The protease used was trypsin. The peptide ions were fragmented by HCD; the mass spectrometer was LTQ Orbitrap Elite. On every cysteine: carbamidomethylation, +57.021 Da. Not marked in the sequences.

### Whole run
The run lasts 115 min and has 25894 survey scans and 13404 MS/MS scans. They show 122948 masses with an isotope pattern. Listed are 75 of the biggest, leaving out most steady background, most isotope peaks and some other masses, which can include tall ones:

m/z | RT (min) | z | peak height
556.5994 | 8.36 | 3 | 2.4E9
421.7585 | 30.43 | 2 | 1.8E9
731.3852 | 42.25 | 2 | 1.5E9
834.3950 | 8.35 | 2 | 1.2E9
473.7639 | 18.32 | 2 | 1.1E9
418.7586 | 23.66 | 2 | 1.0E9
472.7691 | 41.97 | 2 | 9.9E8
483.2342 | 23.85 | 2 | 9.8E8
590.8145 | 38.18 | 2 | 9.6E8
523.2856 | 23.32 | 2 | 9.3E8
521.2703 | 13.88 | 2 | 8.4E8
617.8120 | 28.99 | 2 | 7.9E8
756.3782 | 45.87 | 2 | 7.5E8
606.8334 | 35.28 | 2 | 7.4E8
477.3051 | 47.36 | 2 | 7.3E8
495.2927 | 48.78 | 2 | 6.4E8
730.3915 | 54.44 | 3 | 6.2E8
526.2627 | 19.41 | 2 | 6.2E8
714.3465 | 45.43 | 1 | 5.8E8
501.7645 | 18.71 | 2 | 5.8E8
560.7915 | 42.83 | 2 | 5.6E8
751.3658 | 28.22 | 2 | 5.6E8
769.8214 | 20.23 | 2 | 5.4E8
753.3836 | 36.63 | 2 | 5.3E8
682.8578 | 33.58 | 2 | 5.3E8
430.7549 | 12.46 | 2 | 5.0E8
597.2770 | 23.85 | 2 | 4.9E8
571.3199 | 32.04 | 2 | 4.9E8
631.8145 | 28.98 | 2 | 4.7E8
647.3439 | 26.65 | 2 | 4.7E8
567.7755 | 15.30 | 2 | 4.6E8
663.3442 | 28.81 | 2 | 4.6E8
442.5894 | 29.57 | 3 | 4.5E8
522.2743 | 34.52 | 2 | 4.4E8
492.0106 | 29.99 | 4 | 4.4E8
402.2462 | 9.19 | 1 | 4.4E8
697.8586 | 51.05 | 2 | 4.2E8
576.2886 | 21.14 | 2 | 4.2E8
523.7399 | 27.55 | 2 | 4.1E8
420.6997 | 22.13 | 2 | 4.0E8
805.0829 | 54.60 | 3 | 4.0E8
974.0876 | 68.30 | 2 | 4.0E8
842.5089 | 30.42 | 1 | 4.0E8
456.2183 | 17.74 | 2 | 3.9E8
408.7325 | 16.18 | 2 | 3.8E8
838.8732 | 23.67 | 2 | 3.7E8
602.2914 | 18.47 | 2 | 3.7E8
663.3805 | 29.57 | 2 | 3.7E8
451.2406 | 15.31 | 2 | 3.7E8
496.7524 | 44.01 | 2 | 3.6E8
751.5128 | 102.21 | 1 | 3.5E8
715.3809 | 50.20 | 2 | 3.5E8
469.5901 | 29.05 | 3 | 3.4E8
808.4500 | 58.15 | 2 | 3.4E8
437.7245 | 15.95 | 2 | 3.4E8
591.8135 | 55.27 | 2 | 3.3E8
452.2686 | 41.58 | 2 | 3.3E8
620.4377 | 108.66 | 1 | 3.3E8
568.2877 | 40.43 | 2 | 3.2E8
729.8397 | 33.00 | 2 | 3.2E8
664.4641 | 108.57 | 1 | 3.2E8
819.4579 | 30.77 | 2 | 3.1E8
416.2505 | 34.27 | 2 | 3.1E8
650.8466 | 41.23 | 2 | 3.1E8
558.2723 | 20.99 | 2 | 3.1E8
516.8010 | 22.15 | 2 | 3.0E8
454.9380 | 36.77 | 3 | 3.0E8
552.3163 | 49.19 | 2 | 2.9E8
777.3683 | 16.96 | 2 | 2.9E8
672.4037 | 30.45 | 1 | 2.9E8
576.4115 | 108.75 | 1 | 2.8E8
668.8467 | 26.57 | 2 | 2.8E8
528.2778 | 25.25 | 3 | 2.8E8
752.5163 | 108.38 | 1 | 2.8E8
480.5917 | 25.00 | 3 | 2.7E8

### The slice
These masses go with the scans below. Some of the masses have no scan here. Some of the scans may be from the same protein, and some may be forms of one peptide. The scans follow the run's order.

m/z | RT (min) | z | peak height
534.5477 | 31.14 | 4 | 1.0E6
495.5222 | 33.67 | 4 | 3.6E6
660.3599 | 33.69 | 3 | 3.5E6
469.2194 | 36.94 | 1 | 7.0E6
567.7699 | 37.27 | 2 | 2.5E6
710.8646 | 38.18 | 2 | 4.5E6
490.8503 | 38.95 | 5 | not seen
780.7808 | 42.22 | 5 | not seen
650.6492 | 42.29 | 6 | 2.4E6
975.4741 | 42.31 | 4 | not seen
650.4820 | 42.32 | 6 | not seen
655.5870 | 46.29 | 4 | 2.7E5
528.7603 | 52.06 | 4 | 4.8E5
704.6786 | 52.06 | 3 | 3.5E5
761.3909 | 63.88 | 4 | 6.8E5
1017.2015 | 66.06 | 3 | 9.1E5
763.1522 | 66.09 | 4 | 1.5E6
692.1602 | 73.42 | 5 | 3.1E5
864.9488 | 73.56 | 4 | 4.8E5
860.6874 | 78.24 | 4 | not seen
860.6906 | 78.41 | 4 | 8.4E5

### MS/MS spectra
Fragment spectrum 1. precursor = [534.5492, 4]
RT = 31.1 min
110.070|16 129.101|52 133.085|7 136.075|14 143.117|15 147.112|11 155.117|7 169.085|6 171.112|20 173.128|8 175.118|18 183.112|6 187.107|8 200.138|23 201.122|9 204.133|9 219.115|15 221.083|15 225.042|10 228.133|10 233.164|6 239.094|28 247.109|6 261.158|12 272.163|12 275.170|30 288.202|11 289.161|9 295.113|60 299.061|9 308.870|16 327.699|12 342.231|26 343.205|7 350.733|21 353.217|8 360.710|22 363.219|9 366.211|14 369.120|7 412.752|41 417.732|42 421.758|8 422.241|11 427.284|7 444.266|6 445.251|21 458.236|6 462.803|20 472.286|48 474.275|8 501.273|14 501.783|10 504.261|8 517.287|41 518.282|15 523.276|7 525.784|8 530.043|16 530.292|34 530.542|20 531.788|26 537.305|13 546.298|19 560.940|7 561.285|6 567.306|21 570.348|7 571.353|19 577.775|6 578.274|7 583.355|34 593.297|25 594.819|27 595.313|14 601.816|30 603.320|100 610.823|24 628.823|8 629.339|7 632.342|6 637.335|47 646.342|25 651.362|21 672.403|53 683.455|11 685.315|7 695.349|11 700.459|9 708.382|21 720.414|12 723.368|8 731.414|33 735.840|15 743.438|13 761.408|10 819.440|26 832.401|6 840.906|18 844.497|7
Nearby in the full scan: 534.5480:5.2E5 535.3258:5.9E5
Fragment assignments:
* 175.118 = y1
* 289.161 = y3
* 445.251 = y5
* 546.298 = y6
* 603.320 = y7
* 731.414 = y8
* 366.211 = y8++
* 844.497 = y9
* 501.783 = y11++
* 537.305 = y12++
* 594.819 = y13++
* 651.362 = y14++
* 708.382 = y15++
* 518.282 = y16+++
* 583.355 = b5
* 720.414 = b6
* 360.710 = b6++
* 417.732 = b7++
* 474.275 = b8++
* 531.788 = b9++
* 567.306 = b10++
* 610.823 = b11++
* 646.342 = b12++
* 523.276 = b9-NH3++
* 601.816 = b11-H2O++
* 637.335 = b12-H2O++
* 530.043 = precursor-H2O++++
* 530.292 = precursor-NH3++++
* 110.070 = immonium H
* 530.542 = precursor-NH3++++ 13C
Peptide: RLLAEHNIDASAIKGTGVGGR
Est. probability: 99%
Lower-ranked matches: nothing close

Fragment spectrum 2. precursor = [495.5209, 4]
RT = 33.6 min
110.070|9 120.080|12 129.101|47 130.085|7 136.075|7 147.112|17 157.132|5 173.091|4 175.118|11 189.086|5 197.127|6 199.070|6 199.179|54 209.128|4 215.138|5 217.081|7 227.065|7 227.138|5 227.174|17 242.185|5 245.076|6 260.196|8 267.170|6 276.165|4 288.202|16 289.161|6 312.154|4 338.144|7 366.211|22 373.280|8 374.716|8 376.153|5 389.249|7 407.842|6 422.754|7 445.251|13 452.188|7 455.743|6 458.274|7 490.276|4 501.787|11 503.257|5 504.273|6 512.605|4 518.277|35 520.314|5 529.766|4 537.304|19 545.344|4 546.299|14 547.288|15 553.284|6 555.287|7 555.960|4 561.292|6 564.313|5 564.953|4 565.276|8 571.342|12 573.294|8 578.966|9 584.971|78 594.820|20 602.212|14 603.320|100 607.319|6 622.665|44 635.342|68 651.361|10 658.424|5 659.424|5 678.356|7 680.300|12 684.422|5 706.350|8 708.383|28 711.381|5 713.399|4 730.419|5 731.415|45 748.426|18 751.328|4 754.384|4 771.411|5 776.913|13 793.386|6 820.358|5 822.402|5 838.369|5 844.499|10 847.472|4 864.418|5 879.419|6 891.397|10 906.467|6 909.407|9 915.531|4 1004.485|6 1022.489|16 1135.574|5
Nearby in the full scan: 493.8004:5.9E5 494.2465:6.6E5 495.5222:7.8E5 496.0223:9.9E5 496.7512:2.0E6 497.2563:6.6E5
Against scan 1, the neutral mass is about 156.11 Da lighter. Shared peaks include that scan's y8++, y9, y11++, y12++, y13++, y14++, y15++ and y16+++. Moved by the same mass: that scan's b6 to 564.313 (b5 here).
Fragment assignments:
* 175.118 = y1
* 289.161 = y3
* 445.251 = y5
* 546.299 = y6
* 603.320 = y7
* 731.415 = y8
* 366.211 = y8++
* 844.499 = y9
* 422.754 = y9++
* 915.531 = y10
* 458.274 = y10++
* 501.787 = y11++
* 537.304 = y12++
* 594.820 = y13++
* 651.361 = y14++
* 708.383 = y15++
* 776.913 = y16++
* 518.277 = y16+++
* 561.292 = y17+++
* 584.971 = y18+++
* 622.665 = y19+++
* 227.174 = b2
* 564.313 = b5
* 678.356 = b6
* 906.467 = b8
* 1135.574 = b11
* 713.399 = y8-H2O
* 199.179 = a2
* 242.185 = internal IK
* 338.144 = internal AEH
* 452.188 = internal AEHN
* 110.070 = immonium H
Peptide: LLAEHNIDASAIKGTGVGGR
Est. probability: 99%
Lower-ranked matches: nothing close

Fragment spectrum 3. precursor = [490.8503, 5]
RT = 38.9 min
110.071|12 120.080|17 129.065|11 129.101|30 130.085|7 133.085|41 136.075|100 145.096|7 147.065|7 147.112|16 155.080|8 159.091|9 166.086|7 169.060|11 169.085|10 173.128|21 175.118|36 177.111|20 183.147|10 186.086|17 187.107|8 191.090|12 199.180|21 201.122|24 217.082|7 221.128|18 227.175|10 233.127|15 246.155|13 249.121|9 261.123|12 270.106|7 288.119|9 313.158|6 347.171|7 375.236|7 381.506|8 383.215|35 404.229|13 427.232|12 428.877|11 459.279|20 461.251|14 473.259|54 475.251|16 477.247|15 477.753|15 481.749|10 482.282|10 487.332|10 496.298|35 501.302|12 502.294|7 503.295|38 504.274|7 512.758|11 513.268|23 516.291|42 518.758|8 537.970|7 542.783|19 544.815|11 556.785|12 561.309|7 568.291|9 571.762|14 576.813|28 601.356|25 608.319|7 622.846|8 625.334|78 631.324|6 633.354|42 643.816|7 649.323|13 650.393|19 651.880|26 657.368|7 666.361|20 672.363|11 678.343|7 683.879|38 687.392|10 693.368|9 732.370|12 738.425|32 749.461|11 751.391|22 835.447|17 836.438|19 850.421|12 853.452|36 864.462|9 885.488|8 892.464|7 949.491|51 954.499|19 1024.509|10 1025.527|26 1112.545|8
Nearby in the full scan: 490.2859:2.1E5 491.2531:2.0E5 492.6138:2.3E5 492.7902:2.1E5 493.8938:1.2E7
Fragment assignments:
* 175.118 = y1
* 246.155 = y2
* 383.215 = y3
* 496.298 = y4
* 625.334 = y5
* 738.425 = y6
* 853.452 = y7
* 427.232 = y7++
* 954.499 = y8
* 477.753 = y8++
* 1025.527 = y9
* 513.268 = y9++
* 313.158 = b5++
* 835.447 = b7
* 892.464 = b8
* 949.491 = b9
* 475.251 = b9++
* 1112.545 = b10
* 556.785 = b10++
* 649.323 = b12++
* 608.319 = y5-NH3
* 836.438 = y7-NH3
* 504.274 = y9-H2O++
* 568.291 = y10-H2O++
* 561.309 = b5-CH4SO
* 885.488 = b9-CH4SO
* 270.106 = internal ATD-H2O
* 288.119 = internal ATD
* 110.071 = immonium H
* 136.075 = immonium Y
Peptide: VM(ox)IHQPLGGYQGQATDIEIHAR
Est. probability: 99%
Lower-ranked matches: nothing close

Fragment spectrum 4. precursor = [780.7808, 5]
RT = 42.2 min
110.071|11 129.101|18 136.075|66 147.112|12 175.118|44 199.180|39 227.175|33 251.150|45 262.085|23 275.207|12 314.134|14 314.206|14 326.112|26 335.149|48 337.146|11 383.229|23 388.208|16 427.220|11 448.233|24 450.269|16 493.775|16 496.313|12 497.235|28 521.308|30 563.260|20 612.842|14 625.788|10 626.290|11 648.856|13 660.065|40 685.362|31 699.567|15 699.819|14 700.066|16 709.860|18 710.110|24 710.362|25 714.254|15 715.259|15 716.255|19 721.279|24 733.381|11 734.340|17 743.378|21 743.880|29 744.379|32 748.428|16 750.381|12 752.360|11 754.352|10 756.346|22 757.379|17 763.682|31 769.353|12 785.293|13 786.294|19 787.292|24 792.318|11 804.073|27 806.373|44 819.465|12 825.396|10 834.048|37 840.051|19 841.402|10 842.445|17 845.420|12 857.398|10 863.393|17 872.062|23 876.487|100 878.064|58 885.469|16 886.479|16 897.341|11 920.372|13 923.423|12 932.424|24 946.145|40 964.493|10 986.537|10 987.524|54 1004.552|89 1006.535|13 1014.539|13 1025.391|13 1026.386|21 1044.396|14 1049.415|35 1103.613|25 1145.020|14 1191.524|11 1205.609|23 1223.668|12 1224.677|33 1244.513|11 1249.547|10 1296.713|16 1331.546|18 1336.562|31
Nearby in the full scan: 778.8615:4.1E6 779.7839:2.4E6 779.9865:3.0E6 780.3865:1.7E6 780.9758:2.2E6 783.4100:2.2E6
Fragment assignments:
* 147.112 = y1
* 450.269 = y4
* 521.308 = y5
* 748.428 = y7
* 819.465 = y8
* 876.487 = y9
* 1004.552 = y10
* 1103.613 = y11
* 251.150 = b2
* 388.208 = b3
* 1145.020 = b20++
* 763.682 = b20+++
* 806.373 = b21+++
* 840.051 = b22+++
* 878.064 = b23+++
* 932.424 = b24+++
* 129.101 = y1-H2O
* 987.524 = y10-NH3
* 110.071 = immonium H
* 136.075 = immonium Y
Peptide: LHHIM(ox)LDIHHACVEHGGEGEQTNYVQGANIAGFVK isolated at M+2
Est. probability: 80%
Lower-ranked matches: LHHIM(ox)LDIHHACVEHGGEGEQTN(deam)YVQGANIAGFVK isolated at M+1 (5%); something unlisted (15%)
Deamidation and a 13C precursor both add about 1 Da.

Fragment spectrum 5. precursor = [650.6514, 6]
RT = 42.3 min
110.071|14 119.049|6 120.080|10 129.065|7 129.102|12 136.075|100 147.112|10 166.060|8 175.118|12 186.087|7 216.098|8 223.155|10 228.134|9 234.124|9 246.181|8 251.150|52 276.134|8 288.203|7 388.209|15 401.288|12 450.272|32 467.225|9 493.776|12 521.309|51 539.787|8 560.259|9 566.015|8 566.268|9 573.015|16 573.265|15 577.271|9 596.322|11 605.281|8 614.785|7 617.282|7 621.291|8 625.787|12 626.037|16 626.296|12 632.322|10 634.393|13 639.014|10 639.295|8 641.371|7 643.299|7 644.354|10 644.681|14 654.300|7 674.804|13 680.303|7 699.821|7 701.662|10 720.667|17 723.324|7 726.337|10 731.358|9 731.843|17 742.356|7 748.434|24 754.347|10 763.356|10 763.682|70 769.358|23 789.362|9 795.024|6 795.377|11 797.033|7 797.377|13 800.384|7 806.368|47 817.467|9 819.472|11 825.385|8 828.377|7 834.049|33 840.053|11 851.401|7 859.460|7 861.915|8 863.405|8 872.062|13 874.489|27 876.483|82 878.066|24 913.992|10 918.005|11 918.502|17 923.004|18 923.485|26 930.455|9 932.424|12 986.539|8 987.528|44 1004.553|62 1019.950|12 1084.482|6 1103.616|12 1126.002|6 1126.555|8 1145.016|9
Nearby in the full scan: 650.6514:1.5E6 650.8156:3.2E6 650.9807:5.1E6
Fragment assignments:
* 147.112 = y1
* 246.181 = y2
* 450.272 = y4
* 521.309 = y5
* 634.393 = y6
* 748.434 = y7
* 819.472 = y8
* 876.483 = y9
* 1004.553 = y10
* 1103.616 = y11
* 251.150 = b2
* 388.209 = b3
* 632.322 = b10++
* 861.915 = b14++
* 930.455 = b15++
* 701.662 = b18+++
* 720.667 = b19+++
* 1145.016 = b20++
* 763.682 = b20+++
* 806.368 = b21+++
* 840.053 = b22+++
* 878.066 = b23+++
* 932.424 = b24+++
* 129.102 = y1-H2O
* 859.460 = y9-NH3
* 987.528 = y10-NH3
* 223.155 = a2
* 129.065 = internal GA
* 186.087 = internal QG
* 216.098 = internal TN
* 228.134 = internal VQ
* 276.134 = internal AGF
* 110.071 = immonium H
* 120.080 = immonium F
* 136.075 = immonium Y
Peptide: LHHIM(ox)LDIHHACVEHGGEGEQTNYVQGANIAGFVK isolated at M+1
Est. probability: 90%
Lower-ranked matches: LHHIM(ox)LDIHHACVEHGGEGEQTN(deam)YVQGANIAGFVK (5%)
Deamidation and a 13C precursor both add about 1 Da.

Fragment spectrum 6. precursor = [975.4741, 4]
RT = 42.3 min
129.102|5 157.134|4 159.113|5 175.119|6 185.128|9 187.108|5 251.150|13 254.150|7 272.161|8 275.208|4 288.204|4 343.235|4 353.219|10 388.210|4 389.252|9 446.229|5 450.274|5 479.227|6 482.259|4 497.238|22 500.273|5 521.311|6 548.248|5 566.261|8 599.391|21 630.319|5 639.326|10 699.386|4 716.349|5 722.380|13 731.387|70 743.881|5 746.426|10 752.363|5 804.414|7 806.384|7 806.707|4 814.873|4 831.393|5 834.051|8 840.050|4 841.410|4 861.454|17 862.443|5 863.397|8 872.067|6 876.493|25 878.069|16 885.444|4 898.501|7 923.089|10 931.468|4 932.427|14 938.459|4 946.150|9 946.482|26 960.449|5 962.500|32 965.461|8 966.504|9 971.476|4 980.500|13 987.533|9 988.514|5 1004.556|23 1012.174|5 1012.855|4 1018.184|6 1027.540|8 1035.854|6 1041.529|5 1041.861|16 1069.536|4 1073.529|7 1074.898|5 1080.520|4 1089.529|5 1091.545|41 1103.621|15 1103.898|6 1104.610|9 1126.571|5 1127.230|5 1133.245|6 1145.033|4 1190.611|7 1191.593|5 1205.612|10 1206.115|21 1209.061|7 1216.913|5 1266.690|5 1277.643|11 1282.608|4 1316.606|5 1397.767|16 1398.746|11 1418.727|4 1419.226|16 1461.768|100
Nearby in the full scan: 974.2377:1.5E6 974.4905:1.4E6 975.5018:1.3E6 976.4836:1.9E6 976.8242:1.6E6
Fragment assignments:
* 450.274 = y4
* 521.311 = y5
* 876.493 = y9
* 1004.556 = y10
* 1103.621 = y11
* 1266.690 = y12
* 1282.608 = y24++
* 251.150 = b2
* 388.210 = b3
* 1126.571 = b9
* 1145.033 = b20++
* 1209.061 = b21++
* 840.050 = b22+++
* 1316.606 = b23++
* 878.069 = b23+++
* 932.427 = b24+++
* 129.102 = y1-H2O
* 987.533 = y10-NH3
* 630.319 = b5-H2O
Peptide: LHHIM(ox)LDIHHACVEHGGEGEQTNYVQGANIAGFVK isolated at M+1
Est. probability: 90%
Lower-ranked matches: nothing close

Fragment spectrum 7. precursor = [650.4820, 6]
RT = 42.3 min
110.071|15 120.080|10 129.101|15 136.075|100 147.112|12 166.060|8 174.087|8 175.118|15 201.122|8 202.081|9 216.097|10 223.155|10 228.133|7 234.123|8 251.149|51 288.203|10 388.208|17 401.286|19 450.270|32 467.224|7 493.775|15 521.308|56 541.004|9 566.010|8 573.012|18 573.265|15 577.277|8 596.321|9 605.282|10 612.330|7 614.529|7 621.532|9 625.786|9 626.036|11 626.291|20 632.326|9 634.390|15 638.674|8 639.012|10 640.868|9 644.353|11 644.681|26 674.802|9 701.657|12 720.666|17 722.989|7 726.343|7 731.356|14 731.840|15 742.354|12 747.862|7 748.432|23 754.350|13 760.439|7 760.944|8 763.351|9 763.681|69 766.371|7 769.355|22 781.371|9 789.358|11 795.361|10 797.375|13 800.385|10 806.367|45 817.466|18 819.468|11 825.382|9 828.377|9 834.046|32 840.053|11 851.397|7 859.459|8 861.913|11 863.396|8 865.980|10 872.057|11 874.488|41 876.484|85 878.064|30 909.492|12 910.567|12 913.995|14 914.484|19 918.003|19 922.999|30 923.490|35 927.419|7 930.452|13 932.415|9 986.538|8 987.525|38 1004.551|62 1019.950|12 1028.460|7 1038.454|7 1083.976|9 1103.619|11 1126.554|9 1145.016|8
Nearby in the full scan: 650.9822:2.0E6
Fragment assignments:
* 147.112 = y1
* 450.270 = y4
* 521.308 = y5
* 634.390 = y6
* 748.432 = y7
* 819.468 = y8
* 876.484 = y9
* 1004.551 = y10
* 1103.619 = y11
* 251.149 = b2
* 388.208 = b3
* 632.326 = b10++
* 747.862 = b12++
* 861.913 = b14++
* 930.452 = b15++
* 701.657 = b18+++
* 720.666 = b19+++
* 1145.016 = b20++
* 763.681 = b20+++
* 806.367 = b21+++
* 840.053 = b22+++
* 878.064 = b23+++
* 932.415 = b24+++
* 129.101 = y1-H2O
* 859.459 = y9-NH3
* 987.525 = y10-NH3
* 223.155 = a2
* 216.097 = internal TN
* 228.133 = internal VQ
* 110.071 = immonium H
* 120.080 = immonium F
* 136.075 = immonium Y
Peptide: LHHIM(ox)LDIHHACVEHGGEGEQTNYVQGANIAGFVK
Est. probability: 98%
Lower-ranked matches: nothing close

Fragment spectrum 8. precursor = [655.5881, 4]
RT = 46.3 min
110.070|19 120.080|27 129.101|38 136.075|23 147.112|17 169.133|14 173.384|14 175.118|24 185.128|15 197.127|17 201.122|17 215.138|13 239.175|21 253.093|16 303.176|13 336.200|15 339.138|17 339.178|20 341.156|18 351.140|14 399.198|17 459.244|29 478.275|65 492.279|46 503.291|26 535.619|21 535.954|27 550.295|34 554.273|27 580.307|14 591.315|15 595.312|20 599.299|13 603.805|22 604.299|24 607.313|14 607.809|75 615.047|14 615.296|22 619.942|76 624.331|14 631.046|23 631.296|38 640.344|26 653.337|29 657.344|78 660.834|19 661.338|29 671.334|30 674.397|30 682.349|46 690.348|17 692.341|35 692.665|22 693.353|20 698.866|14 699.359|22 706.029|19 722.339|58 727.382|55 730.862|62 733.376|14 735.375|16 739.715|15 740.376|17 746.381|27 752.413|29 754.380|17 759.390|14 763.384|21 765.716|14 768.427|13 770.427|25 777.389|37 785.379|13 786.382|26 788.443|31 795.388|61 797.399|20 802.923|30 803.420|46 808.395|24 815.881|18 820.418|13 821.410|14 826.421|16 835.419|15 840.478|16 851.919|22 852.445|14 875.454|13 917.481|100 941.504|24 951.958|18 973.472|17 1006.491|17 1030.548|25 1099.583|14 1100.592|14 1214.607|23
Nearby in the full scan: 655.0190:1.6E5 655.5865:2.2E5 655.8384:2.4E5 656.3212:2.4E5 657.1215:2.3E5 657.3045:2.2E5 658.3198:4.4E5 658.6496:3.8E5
Fragment assignments:
* 175.118 = y1
* 303.176 = y3
* 503.291 = y5
* 640.344 = y6
* 727.382 = y7
* 941.504 = y9
* 1099.583 = y11
* 550.295 = y11++
* 1214.607 = y12
* 607.809 = y12++
* 657.344 = y13++
* 730.862 = y14++
* 795.388 = y15++
* 851.919 = y16++
* 973.472 = y19++
* 185.128 = b2
* 478.275 = b5
* 674.397 = b7
* 788.443 = b9
* 917.481 = b10
* 459.244 = b10++
* 580.307 = b12++
* 599.299 = y12-NH3++
* 722.339 = y14-NH3++
* 763.384 = y15-CH4SO++
* 786.382 = y15-H2O++
* 770.427 = b9-H2O
* 169.133 = internal VP-CO
* 197.127 = internal VP
* 201.122 = internal LS
* 215.138 = internal TL
* 110.070 = immonium H
* 1100.592 = y11 13C
Peptide: IAHGVPVGGELEM(ox)VDGTTLSHSLAGR
Est. probability: 99%
Lower-ranked matches: nothing close

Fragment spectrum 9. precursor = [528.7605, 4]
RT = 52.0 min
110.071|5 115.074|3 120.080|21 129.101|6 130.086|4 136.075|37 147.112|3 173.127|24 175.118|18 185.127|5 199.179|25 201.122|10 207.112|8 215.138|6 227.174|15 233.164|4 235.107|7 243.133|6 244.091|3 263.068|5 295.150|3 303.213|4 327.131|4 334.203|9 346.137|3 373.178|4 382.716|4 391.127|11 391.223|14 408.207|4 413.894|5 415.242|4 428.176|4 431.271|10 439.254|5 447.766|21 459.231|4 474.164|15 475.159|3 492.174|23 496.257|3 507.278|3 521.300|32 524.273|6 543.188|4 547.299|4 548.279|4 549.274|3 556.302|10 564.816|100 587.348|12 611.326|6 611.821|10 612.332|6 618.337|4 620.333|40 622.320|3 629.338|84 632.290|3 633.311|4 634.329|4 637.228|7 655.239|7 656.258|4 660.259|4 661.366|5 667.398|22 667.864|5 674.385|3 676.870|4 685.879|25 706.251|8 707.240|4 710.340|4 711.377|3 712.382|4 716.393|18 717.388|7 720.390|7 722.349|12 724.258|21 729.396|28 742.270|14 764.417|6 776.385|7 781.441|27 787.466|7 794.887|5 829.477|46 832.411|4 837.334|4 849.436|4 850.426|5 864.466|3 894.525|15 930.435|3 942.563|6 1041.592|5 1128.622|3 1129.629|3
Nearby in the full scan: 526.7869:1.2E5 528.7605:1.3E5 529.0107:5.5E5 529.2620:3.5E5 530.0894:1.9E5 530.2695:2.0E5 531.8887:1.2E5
Fragment assignments:
* 175.118 = y1
* 303.213 = y2
* 431.271 = y3
* 667.398 = y5
* 334.203 = y5++
* 781.441 = y6
* 391.223 = y6++
* 894.525 = y7
* 447.766 = y7++
* 1041.592 = y8
* 521.300 = y8++
* 1128.622 = y9
* 564.816 = y9++
* 629.338 = y10++
* 685.879 = y11++
* 729.396 = y12++
* 263.068 = b2
* 391.127 = b3
* 492.174 = b4
* 655.239 = b5
* 742.270 = b6
* 764.417 = y6-NH3
* 439.254 = y7-NH3++
* 556.302 = y9-NH3++
* 620.333 = y10-H2O++
* 676.870 = y11-H2O++
* 720.390 = y12-H2O++
* 327.131 = b3-CH4SO
* 428.176 = b4-CH4SO
* 474.164 = b4-H2O
* 637.228 = b5-H2O
* 724.258 = b6-H2O
* 173.127 = internal SL-CO
* 201.122 = internal SL
* 207.112 = internal SF-CO
* 215.138 = internal LE-CO
* 235.107 = internal SF
* 243.133 = internal LE
* 244.091 = internal DQ
* 110.071 = immonium H
* 120.080 = immonium F
* 136.075 = immonium Y
* 1129.629 = y9 13C
Peptide: M(ox)DQTYSLESFLNHVQKR
Est. probability: 99%
Lower-ranked matches: nothing close

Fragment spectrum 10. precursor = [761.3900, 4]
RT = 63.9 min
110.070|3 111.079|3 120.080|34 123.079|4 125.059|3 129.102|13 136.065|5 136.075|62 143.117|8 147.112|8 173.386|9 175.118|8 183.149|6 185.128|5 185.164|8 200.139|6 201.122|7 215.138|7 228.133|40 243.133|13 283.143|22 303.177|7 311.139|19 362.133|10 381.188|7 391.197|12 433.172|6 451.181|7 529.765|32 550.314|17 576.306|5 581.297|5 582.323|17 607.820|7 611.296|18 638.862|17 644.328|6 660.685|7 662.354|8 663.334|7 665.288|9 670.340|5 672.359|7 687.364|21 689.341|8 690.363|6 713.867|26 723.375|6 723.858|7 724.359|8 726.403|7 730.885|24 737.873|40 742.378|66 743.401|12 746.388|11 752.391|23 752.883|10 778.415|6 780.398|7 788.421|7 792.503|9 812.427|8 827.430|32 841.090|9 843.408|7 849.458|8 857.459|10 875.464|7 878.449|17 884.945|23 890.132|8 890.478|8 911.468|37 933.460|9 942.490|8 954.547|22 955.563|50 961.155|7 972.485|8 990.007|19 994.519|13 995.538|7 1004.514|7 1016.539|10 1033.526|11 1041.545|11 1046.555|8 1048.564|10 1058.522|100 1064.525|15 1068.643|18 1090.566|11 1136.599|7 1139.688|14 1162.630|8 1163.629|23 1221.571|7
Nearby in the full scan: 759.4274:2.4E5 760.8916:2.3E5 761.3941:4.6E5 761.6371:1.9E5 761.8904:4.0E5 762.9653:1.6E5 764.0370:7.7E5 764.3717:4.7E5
Fragment assignments:
* 175.118 = y1
* 303.177 = y2
* 550.314 = y9++
* 607.820 = y10++
* 713.867 = y12++
* 742.378 = y13++
* 827.430 = y15++
* 884.945 = y16++
* 990.007 = y18++
* 1033.526 = y19++
* 878.449 = y24+++
* 911.468 = y25+++
* 311.139 = b2
* 1064.525 = b9
* 581.297 = b10++
* 723.858 = b13++
* 780.398 = b14++
* 283.143 = a2
* 228.133 = internal GIG
* 110.070 = immonium H
* 120.080 = immonium F
* 136.075 = immonium Y
* 724.359 = b13++ 13C
Peptide: YFVLM(ox)GHLSPLDGIGPDDIGLDRLEQR
Est. probability: 99%
Lower-ranked matches: nothing close

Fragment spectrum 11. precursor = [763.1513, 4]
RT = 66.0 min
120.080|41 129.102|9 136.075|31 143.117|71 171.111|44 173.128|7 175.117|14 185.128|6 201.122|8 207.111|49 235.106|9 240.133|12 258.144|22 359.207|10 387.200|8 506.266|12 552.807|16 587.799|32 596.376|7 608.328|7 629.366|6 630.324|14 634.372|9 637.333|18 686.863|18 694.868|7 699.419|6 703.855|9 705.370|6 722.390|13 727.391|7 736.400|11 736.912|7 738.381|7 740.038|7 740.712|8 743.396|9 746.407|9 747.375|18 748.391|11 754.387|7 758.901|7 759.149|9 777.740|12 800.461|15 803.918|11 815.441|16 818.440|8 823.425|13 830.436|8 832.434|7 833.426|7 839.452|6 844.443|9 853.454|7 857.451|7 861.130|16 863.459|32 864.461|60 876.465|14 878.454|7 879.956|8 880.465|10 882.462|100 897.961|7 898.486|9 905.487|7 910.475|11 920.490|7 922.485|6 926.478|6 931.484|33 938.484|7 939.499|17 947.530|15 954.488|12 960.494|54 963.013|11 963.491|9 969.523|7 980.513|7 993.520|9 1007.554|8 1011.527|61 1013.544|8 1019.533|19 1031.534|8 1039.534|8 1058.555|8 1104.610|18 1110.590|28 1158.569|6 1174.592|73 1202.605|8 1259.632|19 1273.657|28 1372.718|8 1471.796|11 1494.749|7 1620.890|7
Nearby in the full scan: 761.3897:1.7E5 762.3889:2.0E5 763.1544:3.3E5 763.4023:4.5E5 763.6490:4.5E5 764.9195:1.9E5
Fragment assignments:
* 175.117 = y1
* 634.372 = y5
* 864.461 = y7
* 1011.527 = y8
* 506.266 = y8++
* 1174.592 = y9
* 587.799 = y9++
* 1273.657 = y10
* 637.333 = y10++
* 1031.534 = y18++
* 740.038 = y19+++
* 777.740 = y20+++
* 815.441 = y21+++
* 844.443 = y22+++
* 863.459 = y23+++
* 882.462 = y24+++
* 931.484 = y25+++
* 960.494 = y26+++
* 171.111 = b2
* 258.144 = b3
* 722.390 = b15++
* 803.918 = b16++
* 832.434 = b17++
* 938.484 = b19++
* 800.461 = y7-CH4SO
* 947.530 = y8-CH4SO
* 993.520 = y8-H2O
* 1110.590 = y9-CH4SO
* 240.133 = b3-H2O
* 387.200 = b4-H2O
* 823.425 = b17-H2O++
* 879.956 = b18-H2O++
* 880.465 = b18-NH3++
* 143.117 = a2
* 758.901 = precursor-NH3++++
* 173.128 = internal LS-CO
* 201.122 = internal LS
* 207.111 = internal SF-CO
* 235.106 = internal SF
* 120.080 = immonium F
* 136.075 = immonium Y
* 759.149 = precursor-NH3++++ 13C
Peptide: GLSFGGSLIRPEATGYGLVYFTEAM(ox)LKR
Est. probability: 99%
Lower-ranked matches: nothing close

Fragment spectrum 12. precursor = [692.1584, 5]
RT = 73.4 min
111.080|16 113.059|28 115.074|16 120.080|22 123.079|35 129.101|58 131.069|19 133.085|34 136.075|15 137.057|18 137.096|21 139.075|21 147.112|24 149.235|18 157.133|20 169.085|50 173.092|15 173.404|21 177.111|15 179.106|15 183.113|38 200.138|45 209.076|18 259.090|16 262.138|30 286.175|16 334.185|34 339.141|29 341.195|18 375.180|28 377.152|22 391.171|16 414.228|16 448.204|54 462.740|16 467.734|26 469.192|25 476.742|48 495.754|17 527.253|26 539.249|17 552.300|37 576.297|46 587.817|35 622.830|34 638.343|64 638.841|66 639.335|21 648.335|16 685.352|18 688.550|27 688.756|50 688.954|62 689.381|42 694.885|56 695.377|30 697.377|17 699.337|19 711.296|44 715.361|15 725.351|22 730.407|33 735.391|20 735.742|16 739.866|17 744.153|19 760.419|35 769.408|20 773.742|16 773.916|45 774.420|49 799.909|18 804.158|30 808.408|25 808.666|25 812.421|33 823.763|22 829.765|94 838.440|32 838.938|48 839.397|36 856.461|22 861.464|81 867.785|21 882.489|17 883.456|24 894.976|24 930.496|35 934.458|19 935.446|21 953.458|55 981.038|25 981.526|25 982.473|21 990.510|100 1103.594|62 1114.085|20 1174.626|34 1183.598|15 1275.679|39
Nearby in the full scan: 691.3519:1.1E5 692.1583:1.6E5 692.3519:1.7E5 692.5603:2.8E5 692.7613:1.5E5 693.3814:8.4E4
Fragment assignments:
* 147.112 = y1
* 262.138 = y2
* 448.204 = y4
* 576.297 = y5
* 689.381 = y6
* 760.419 = y7
* 861.464 = y8
* 990.510 = y9
* 495.754 = y9++
* 1103.594 = y10
* 552.300 = y10++
* 1174.626 = y11
* 587.817 = y11++
* 1275.679 = y12
* 638.343 = y12++
* 694.885 = y13++
* 730.407 = y14++
* 773.916 = y15++
* 838.440 = y16++
* 894.976 = y17++
* 930.496 = y18++
* 735.391 = y21+++
* 773.742 = y22+++
* 829.765 = y24+++
* 129.101 = y1-H2O
* 469.192 = b4-NH3
* 539.249 = b5-H2O
* 711.296 = b7-H2O
* 839.397 = b8-H2O
* 953.458 = b9-NH3
* 476.742 = b9-H2O++
* 739.866 = b14-H2O++
* 200.138 = a2
* 688.550 = precursor-H2O^5
* 688.756 = precursor-NH3^5
* 173.092 = internal TA
* 259.090 = internal EE
* 286.175 = internal TAI
* 638.841 = y12++ 13C
* 688.954 = precursor-NH3^5 13C
* 774.420 = y15++ 13C
* 838.938 = y16++ 13C
Peptide: QVEEAGDKLPADDKTAIESALTALETALKGEDK
Est. probability: 99%
Lower-ranked matches: nothing close

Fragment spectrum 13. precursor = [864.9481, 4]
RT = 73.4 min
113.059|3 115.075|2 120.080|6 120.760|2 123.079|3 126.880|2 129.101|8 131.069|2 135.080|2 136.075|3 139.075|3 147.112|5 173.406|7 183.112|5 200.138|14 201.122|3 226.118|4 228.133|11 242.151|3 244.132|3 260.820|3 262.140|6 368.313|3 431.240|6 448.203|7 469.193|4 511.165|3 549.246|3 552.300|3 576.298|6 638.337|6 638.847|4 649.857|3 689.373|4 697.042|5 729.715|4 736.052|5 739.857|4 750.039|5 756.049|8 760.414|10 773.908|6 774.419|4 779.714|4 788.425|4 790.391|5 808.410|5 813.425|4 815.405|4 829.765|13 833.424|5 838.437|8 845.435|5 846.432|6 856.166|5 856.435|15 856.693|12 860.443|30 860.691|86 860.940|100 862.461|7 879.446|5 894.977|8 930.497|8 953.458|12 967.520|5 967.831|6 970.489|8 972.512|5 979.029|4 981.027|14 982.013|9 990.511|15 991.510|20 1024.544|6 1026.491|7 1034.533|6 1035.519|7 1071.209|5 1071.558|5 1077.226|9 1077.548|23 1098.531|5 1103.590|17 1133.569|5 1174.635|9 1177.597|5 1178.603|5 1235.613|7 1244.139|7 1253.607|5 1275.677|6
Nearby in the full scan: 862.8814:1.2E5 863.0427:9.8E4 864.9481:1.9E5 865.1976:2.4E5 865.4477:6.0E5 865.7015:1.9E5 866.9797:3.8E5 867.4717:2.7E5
The same neutral mass as scan 12, in a different charge state and at about the same time. Recurring here: that scan's y11, y12, y12++, y15++, y16++, y17++, y18++ and y24+++.
Fragment assignments:
* 147.112 = y1
* 262.140 = y2
* 448.203 = y4
* 576.298 = y5
* 689.373 = y6
* 760.414 = y7
* 431.240 = y8++
* 990.511 = y9
* 1103.590 = y10
* 552.300 = y10++
* 1174.635 = y11
* 1275.677 = y12
* 638.337 = y12++
* 773.908 = y15++
* 838.437 = y16++
* 894.977 = y17++
* 930.497 = y18++
* 981.027 = y19++
* 697.042 = y20+++
* 1244.139 = y24++
* 829.765 = y24+++
* 967.520 = y28+++
* 1077.226 = y31+++
* 228.133 = b2
* 970.489 = b9
* 1253.607 = b12
* 1177.597 = b23++
* 129.101 = y1-H2O
* 244.132 = y2-H2O
* 972.512 = y9-H2O
* 469.193 = b4-NH3
* 953.458 = b9-NH3
* 1235.613 = b12-H2O
* 739.857 = b14-H2O++
* 790.391 = b15-H2O++
* 1026.491 = b20-NH3++
* 1133.569 = b22-NH3++
* 200.138 = a2
* 860.443 = precursor-H2O++++
* 860.691 = precursor-NH3++++
* 860.940 = precursor-NH3++++ 13C
Peptide: QVEEAGDKLPADDKTAIESALTALETALKGEDK
Est. probability: 99%
Lower-ranked matches: nothing close

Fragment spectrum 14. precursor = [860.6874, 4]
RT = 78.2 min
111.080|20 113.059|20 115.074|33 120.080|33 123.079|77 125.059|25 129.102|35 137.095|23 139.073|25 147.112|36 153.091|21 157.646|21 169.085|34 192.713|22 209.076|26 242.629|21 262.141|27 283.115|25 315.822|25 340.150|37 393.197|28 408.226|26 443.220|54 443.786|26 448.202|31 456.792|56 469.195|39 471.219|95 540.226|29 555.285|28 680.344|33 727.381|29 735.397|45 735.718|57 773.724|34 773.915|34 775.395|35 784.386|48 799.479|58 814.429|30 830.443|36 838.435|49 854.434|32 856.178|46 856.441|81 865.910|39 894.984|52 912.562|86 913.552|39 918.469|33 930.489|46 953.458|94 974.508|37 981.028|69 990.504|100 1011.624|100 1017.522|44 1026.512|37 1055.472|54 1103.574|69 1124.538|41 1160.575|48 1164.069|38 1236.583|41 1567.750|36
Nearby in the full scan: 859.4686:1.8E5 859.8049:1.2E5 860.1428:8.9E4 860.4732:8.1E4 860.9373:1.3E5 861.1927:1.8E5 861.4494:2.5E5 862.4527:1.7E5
Relative to scan 12, this peptide measures about 17.04 Da lighter. Shared peaks include that scan's y9, y10, y15++, y16++, y17++, y18++, y21+++ and y22+++.
Fragment assignments:
* 147.112 = y1
* 262.141 = y2
* 448.202 = y4
* 990.504 = y9
* 1103.574 = y10
* 773.915 = y15++
* 838.435 = y16++
* 894.984 = y17++
* 930.489 = y18++
* 981.028 = y19++
* 735.397 = y21+++
* 773.724 = y22+++
* 340.150 = b3
* 469.195 = b4
* 540.226 = b5
* 953.458 = b9
* 1236.583 = b12
* 1026.512 = b20++
* 129.102 = y1-H2O
* 1124.538 = b22-H2O++
* 1160.575 = b23-NH3++
* 856.178 = precursor-H2O++++
* 856.441 = precursor-NH3++++
Peptide: (pyro)-QVEEAGDKLPADDKTAIESALTALETALKGEDK
Est. probability: 99%
Lower-ranked matches: nothing close

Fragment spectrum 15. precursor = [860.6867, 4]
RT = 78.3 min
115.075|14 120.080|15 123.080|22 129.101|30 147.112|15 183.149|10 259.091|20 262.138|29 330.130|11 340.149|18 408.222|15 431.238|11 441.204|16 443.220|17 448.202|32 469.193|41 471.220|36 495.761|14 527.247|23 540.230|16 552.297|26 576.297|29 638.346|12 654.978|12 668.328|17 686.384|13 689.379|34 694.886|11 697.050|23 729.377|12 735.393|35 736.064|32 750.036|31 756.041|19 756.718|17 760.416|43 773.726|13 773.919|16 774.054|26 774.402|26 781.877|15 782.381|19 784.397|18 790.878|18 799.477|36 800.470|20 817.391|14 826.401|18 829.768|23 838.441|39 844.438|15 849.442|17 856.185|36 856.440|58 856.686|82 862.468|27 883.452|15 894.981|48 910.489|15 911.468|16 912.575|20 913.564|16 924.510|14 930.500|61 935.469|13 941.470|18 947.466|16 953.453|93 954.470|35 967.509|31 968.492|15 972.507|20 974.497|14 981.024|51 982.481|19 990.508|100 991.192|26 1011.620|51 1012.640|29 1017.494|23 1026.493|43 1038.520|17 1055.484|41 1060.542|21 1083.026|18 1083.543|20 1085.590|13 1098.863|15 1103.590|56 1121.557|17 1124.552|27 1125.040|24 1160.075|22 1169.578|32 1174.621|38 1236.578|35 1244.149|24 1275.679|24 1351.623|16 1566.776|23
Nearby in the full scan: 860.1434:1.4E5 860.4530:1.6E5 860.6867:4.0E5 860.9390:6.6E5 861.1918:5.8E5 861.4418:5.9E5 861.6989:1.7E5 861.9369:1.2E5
The same precursor as scan 14 and at about the same time. The peaks in common include scan 14's y10, y15++, y16++, y17++, y18++, y19++, y21+++ and y22+++.
Fragment assignments:
* 147.112 = y1
* 262.138 = y2
* 448.202 = y4
* 576.297 = y5
* 689.379 = y6
* 760.416 = y7
* 431.238 = y8++
* 990.508 = y9
* 495.761 = y9++
* 1103.590 = y10
* 552.297 = y10++
* 1174.621 = y11
* 1275.679 = y12
* 638.346 = y12++
* 694.886 = y13++
* 773.919 = y15++
* 838.441 = y16++
* 894.981 = y17++
* 930.500 = y18++
* 981.024 = y19++
* 697.050 = y20+++
* 735.393 = y21+++
* 773.726 = y22+++
* 1244.149 = y24++
* 829.768 = y24+++
* 967.509 = y28+++
* 991.192 = y29+++
* 340.149 = b3
* 469.193 = b4
* 540.230 = b5
* 953.453 = b9
* 1121.557 = b11
* 1236.578 = b12
* 1351.623 = b13
* 790.878 = b15++
* 826.401 = b16++
* 947.466 = b18++
* 1026.493 = b20++
* 1083.026 = b21++
* 756.041 = b22+++
* 129.101 = y1-H2O
* 844.438 = y8-NH3
* 972.507 = y9-H2O
* 1085.590 = y10-H2O
* 686.384 = y13-NH3++
* 781.877 = b15-H2O++
* 817.391 = b16-H2O++
* 1017.494 = b20-H2O++
* 1124.552 = b22-H2O++
* 1125.040 = b22-NH3++
* 1160.075 = b23-H2O++
* 856.185 = precursor-H2O++++
* 856.440 = precursor-NH3++++
* 259.091 = internal EE
* 330.130 = internal EEA
* 527.247 = internal PADDK
* 774.054 = y22+++ 13C
* 782.381 = b15-H2O++ 13C
* 856.686 = precursor-NH3++++ 13C
Peptide: (pyro)-QVEEAGDKLPADDKTAIESALTALETALKGEDK
Est. probability: 99%
Lower-ranked matches: nothing close

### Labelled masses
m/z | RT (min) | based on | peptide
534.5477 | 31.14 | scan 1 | RLLAEHNIDASAIKGTGVGGR
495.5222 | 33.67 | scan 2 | LLAEHNIDASAIKGTGVGGR
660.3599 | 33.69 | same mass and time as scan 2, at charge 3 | LLAEHNIDASAIKGTGVGGR
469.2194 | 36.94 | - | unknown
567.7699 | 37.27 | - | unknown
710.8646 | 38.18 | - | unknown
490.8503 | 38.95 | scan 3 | VM(ox)IHQPLGGYQGQATDIEIHAR
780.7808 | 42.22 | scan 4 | LHHIM(ox)LDIHHACVEHGGEGEQTNYVQGANIAGFVK isolated at M+2 (uncertain)
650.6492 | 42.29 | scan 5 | LHHIM(ox)LDIHHACVEHGGEGEQTNYVQGANIAGFVK isolated at M+1
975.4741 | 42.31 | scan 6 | LHHIM(ox)LDIHHACVEHGGEGEQTNYVQGANIAGFVK isolated at M+1
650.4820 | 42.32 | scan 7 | LHHIM(ox)LDIHHACVEHGGEGEQTNYVQGANIAGFVK
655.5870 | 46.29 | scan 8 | IAHGVPVGGELEM(ox)VDGTTLSHSLAGR
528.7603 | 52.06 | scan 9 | M(ox)DQTYSLESFLNHVQKR
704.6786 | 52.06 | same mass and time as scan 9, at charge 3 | M(ox)DQTYSLESFLNHVQKR
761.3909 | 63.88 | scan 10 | YFVLM(ox)GHLSPLDGIGPDDIGLDRLEQR
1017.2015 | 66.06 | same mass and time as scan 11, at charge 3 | GLSFGGSLIRPEATGYGLVYFTEAM(ox)LKR
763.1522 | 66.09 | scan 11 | GLSFGGSLIRPEATGYGLVYFTEAM(ox)LKR
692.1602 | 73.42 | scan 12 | QVEEAGDKLPADDKTAIESALTALETALKGEDK
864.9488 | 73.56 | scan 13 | QVEEAGDKLPADDKTAIESALTALETALKGEDK
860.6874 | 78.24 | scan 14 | (pyro)-QVEEAGDKLPADDKTAIESALTALETALKGEDK
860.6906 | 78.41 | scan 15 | (pyro)-QVEEAGDKLPADDKTAIESALTALETALKGEDK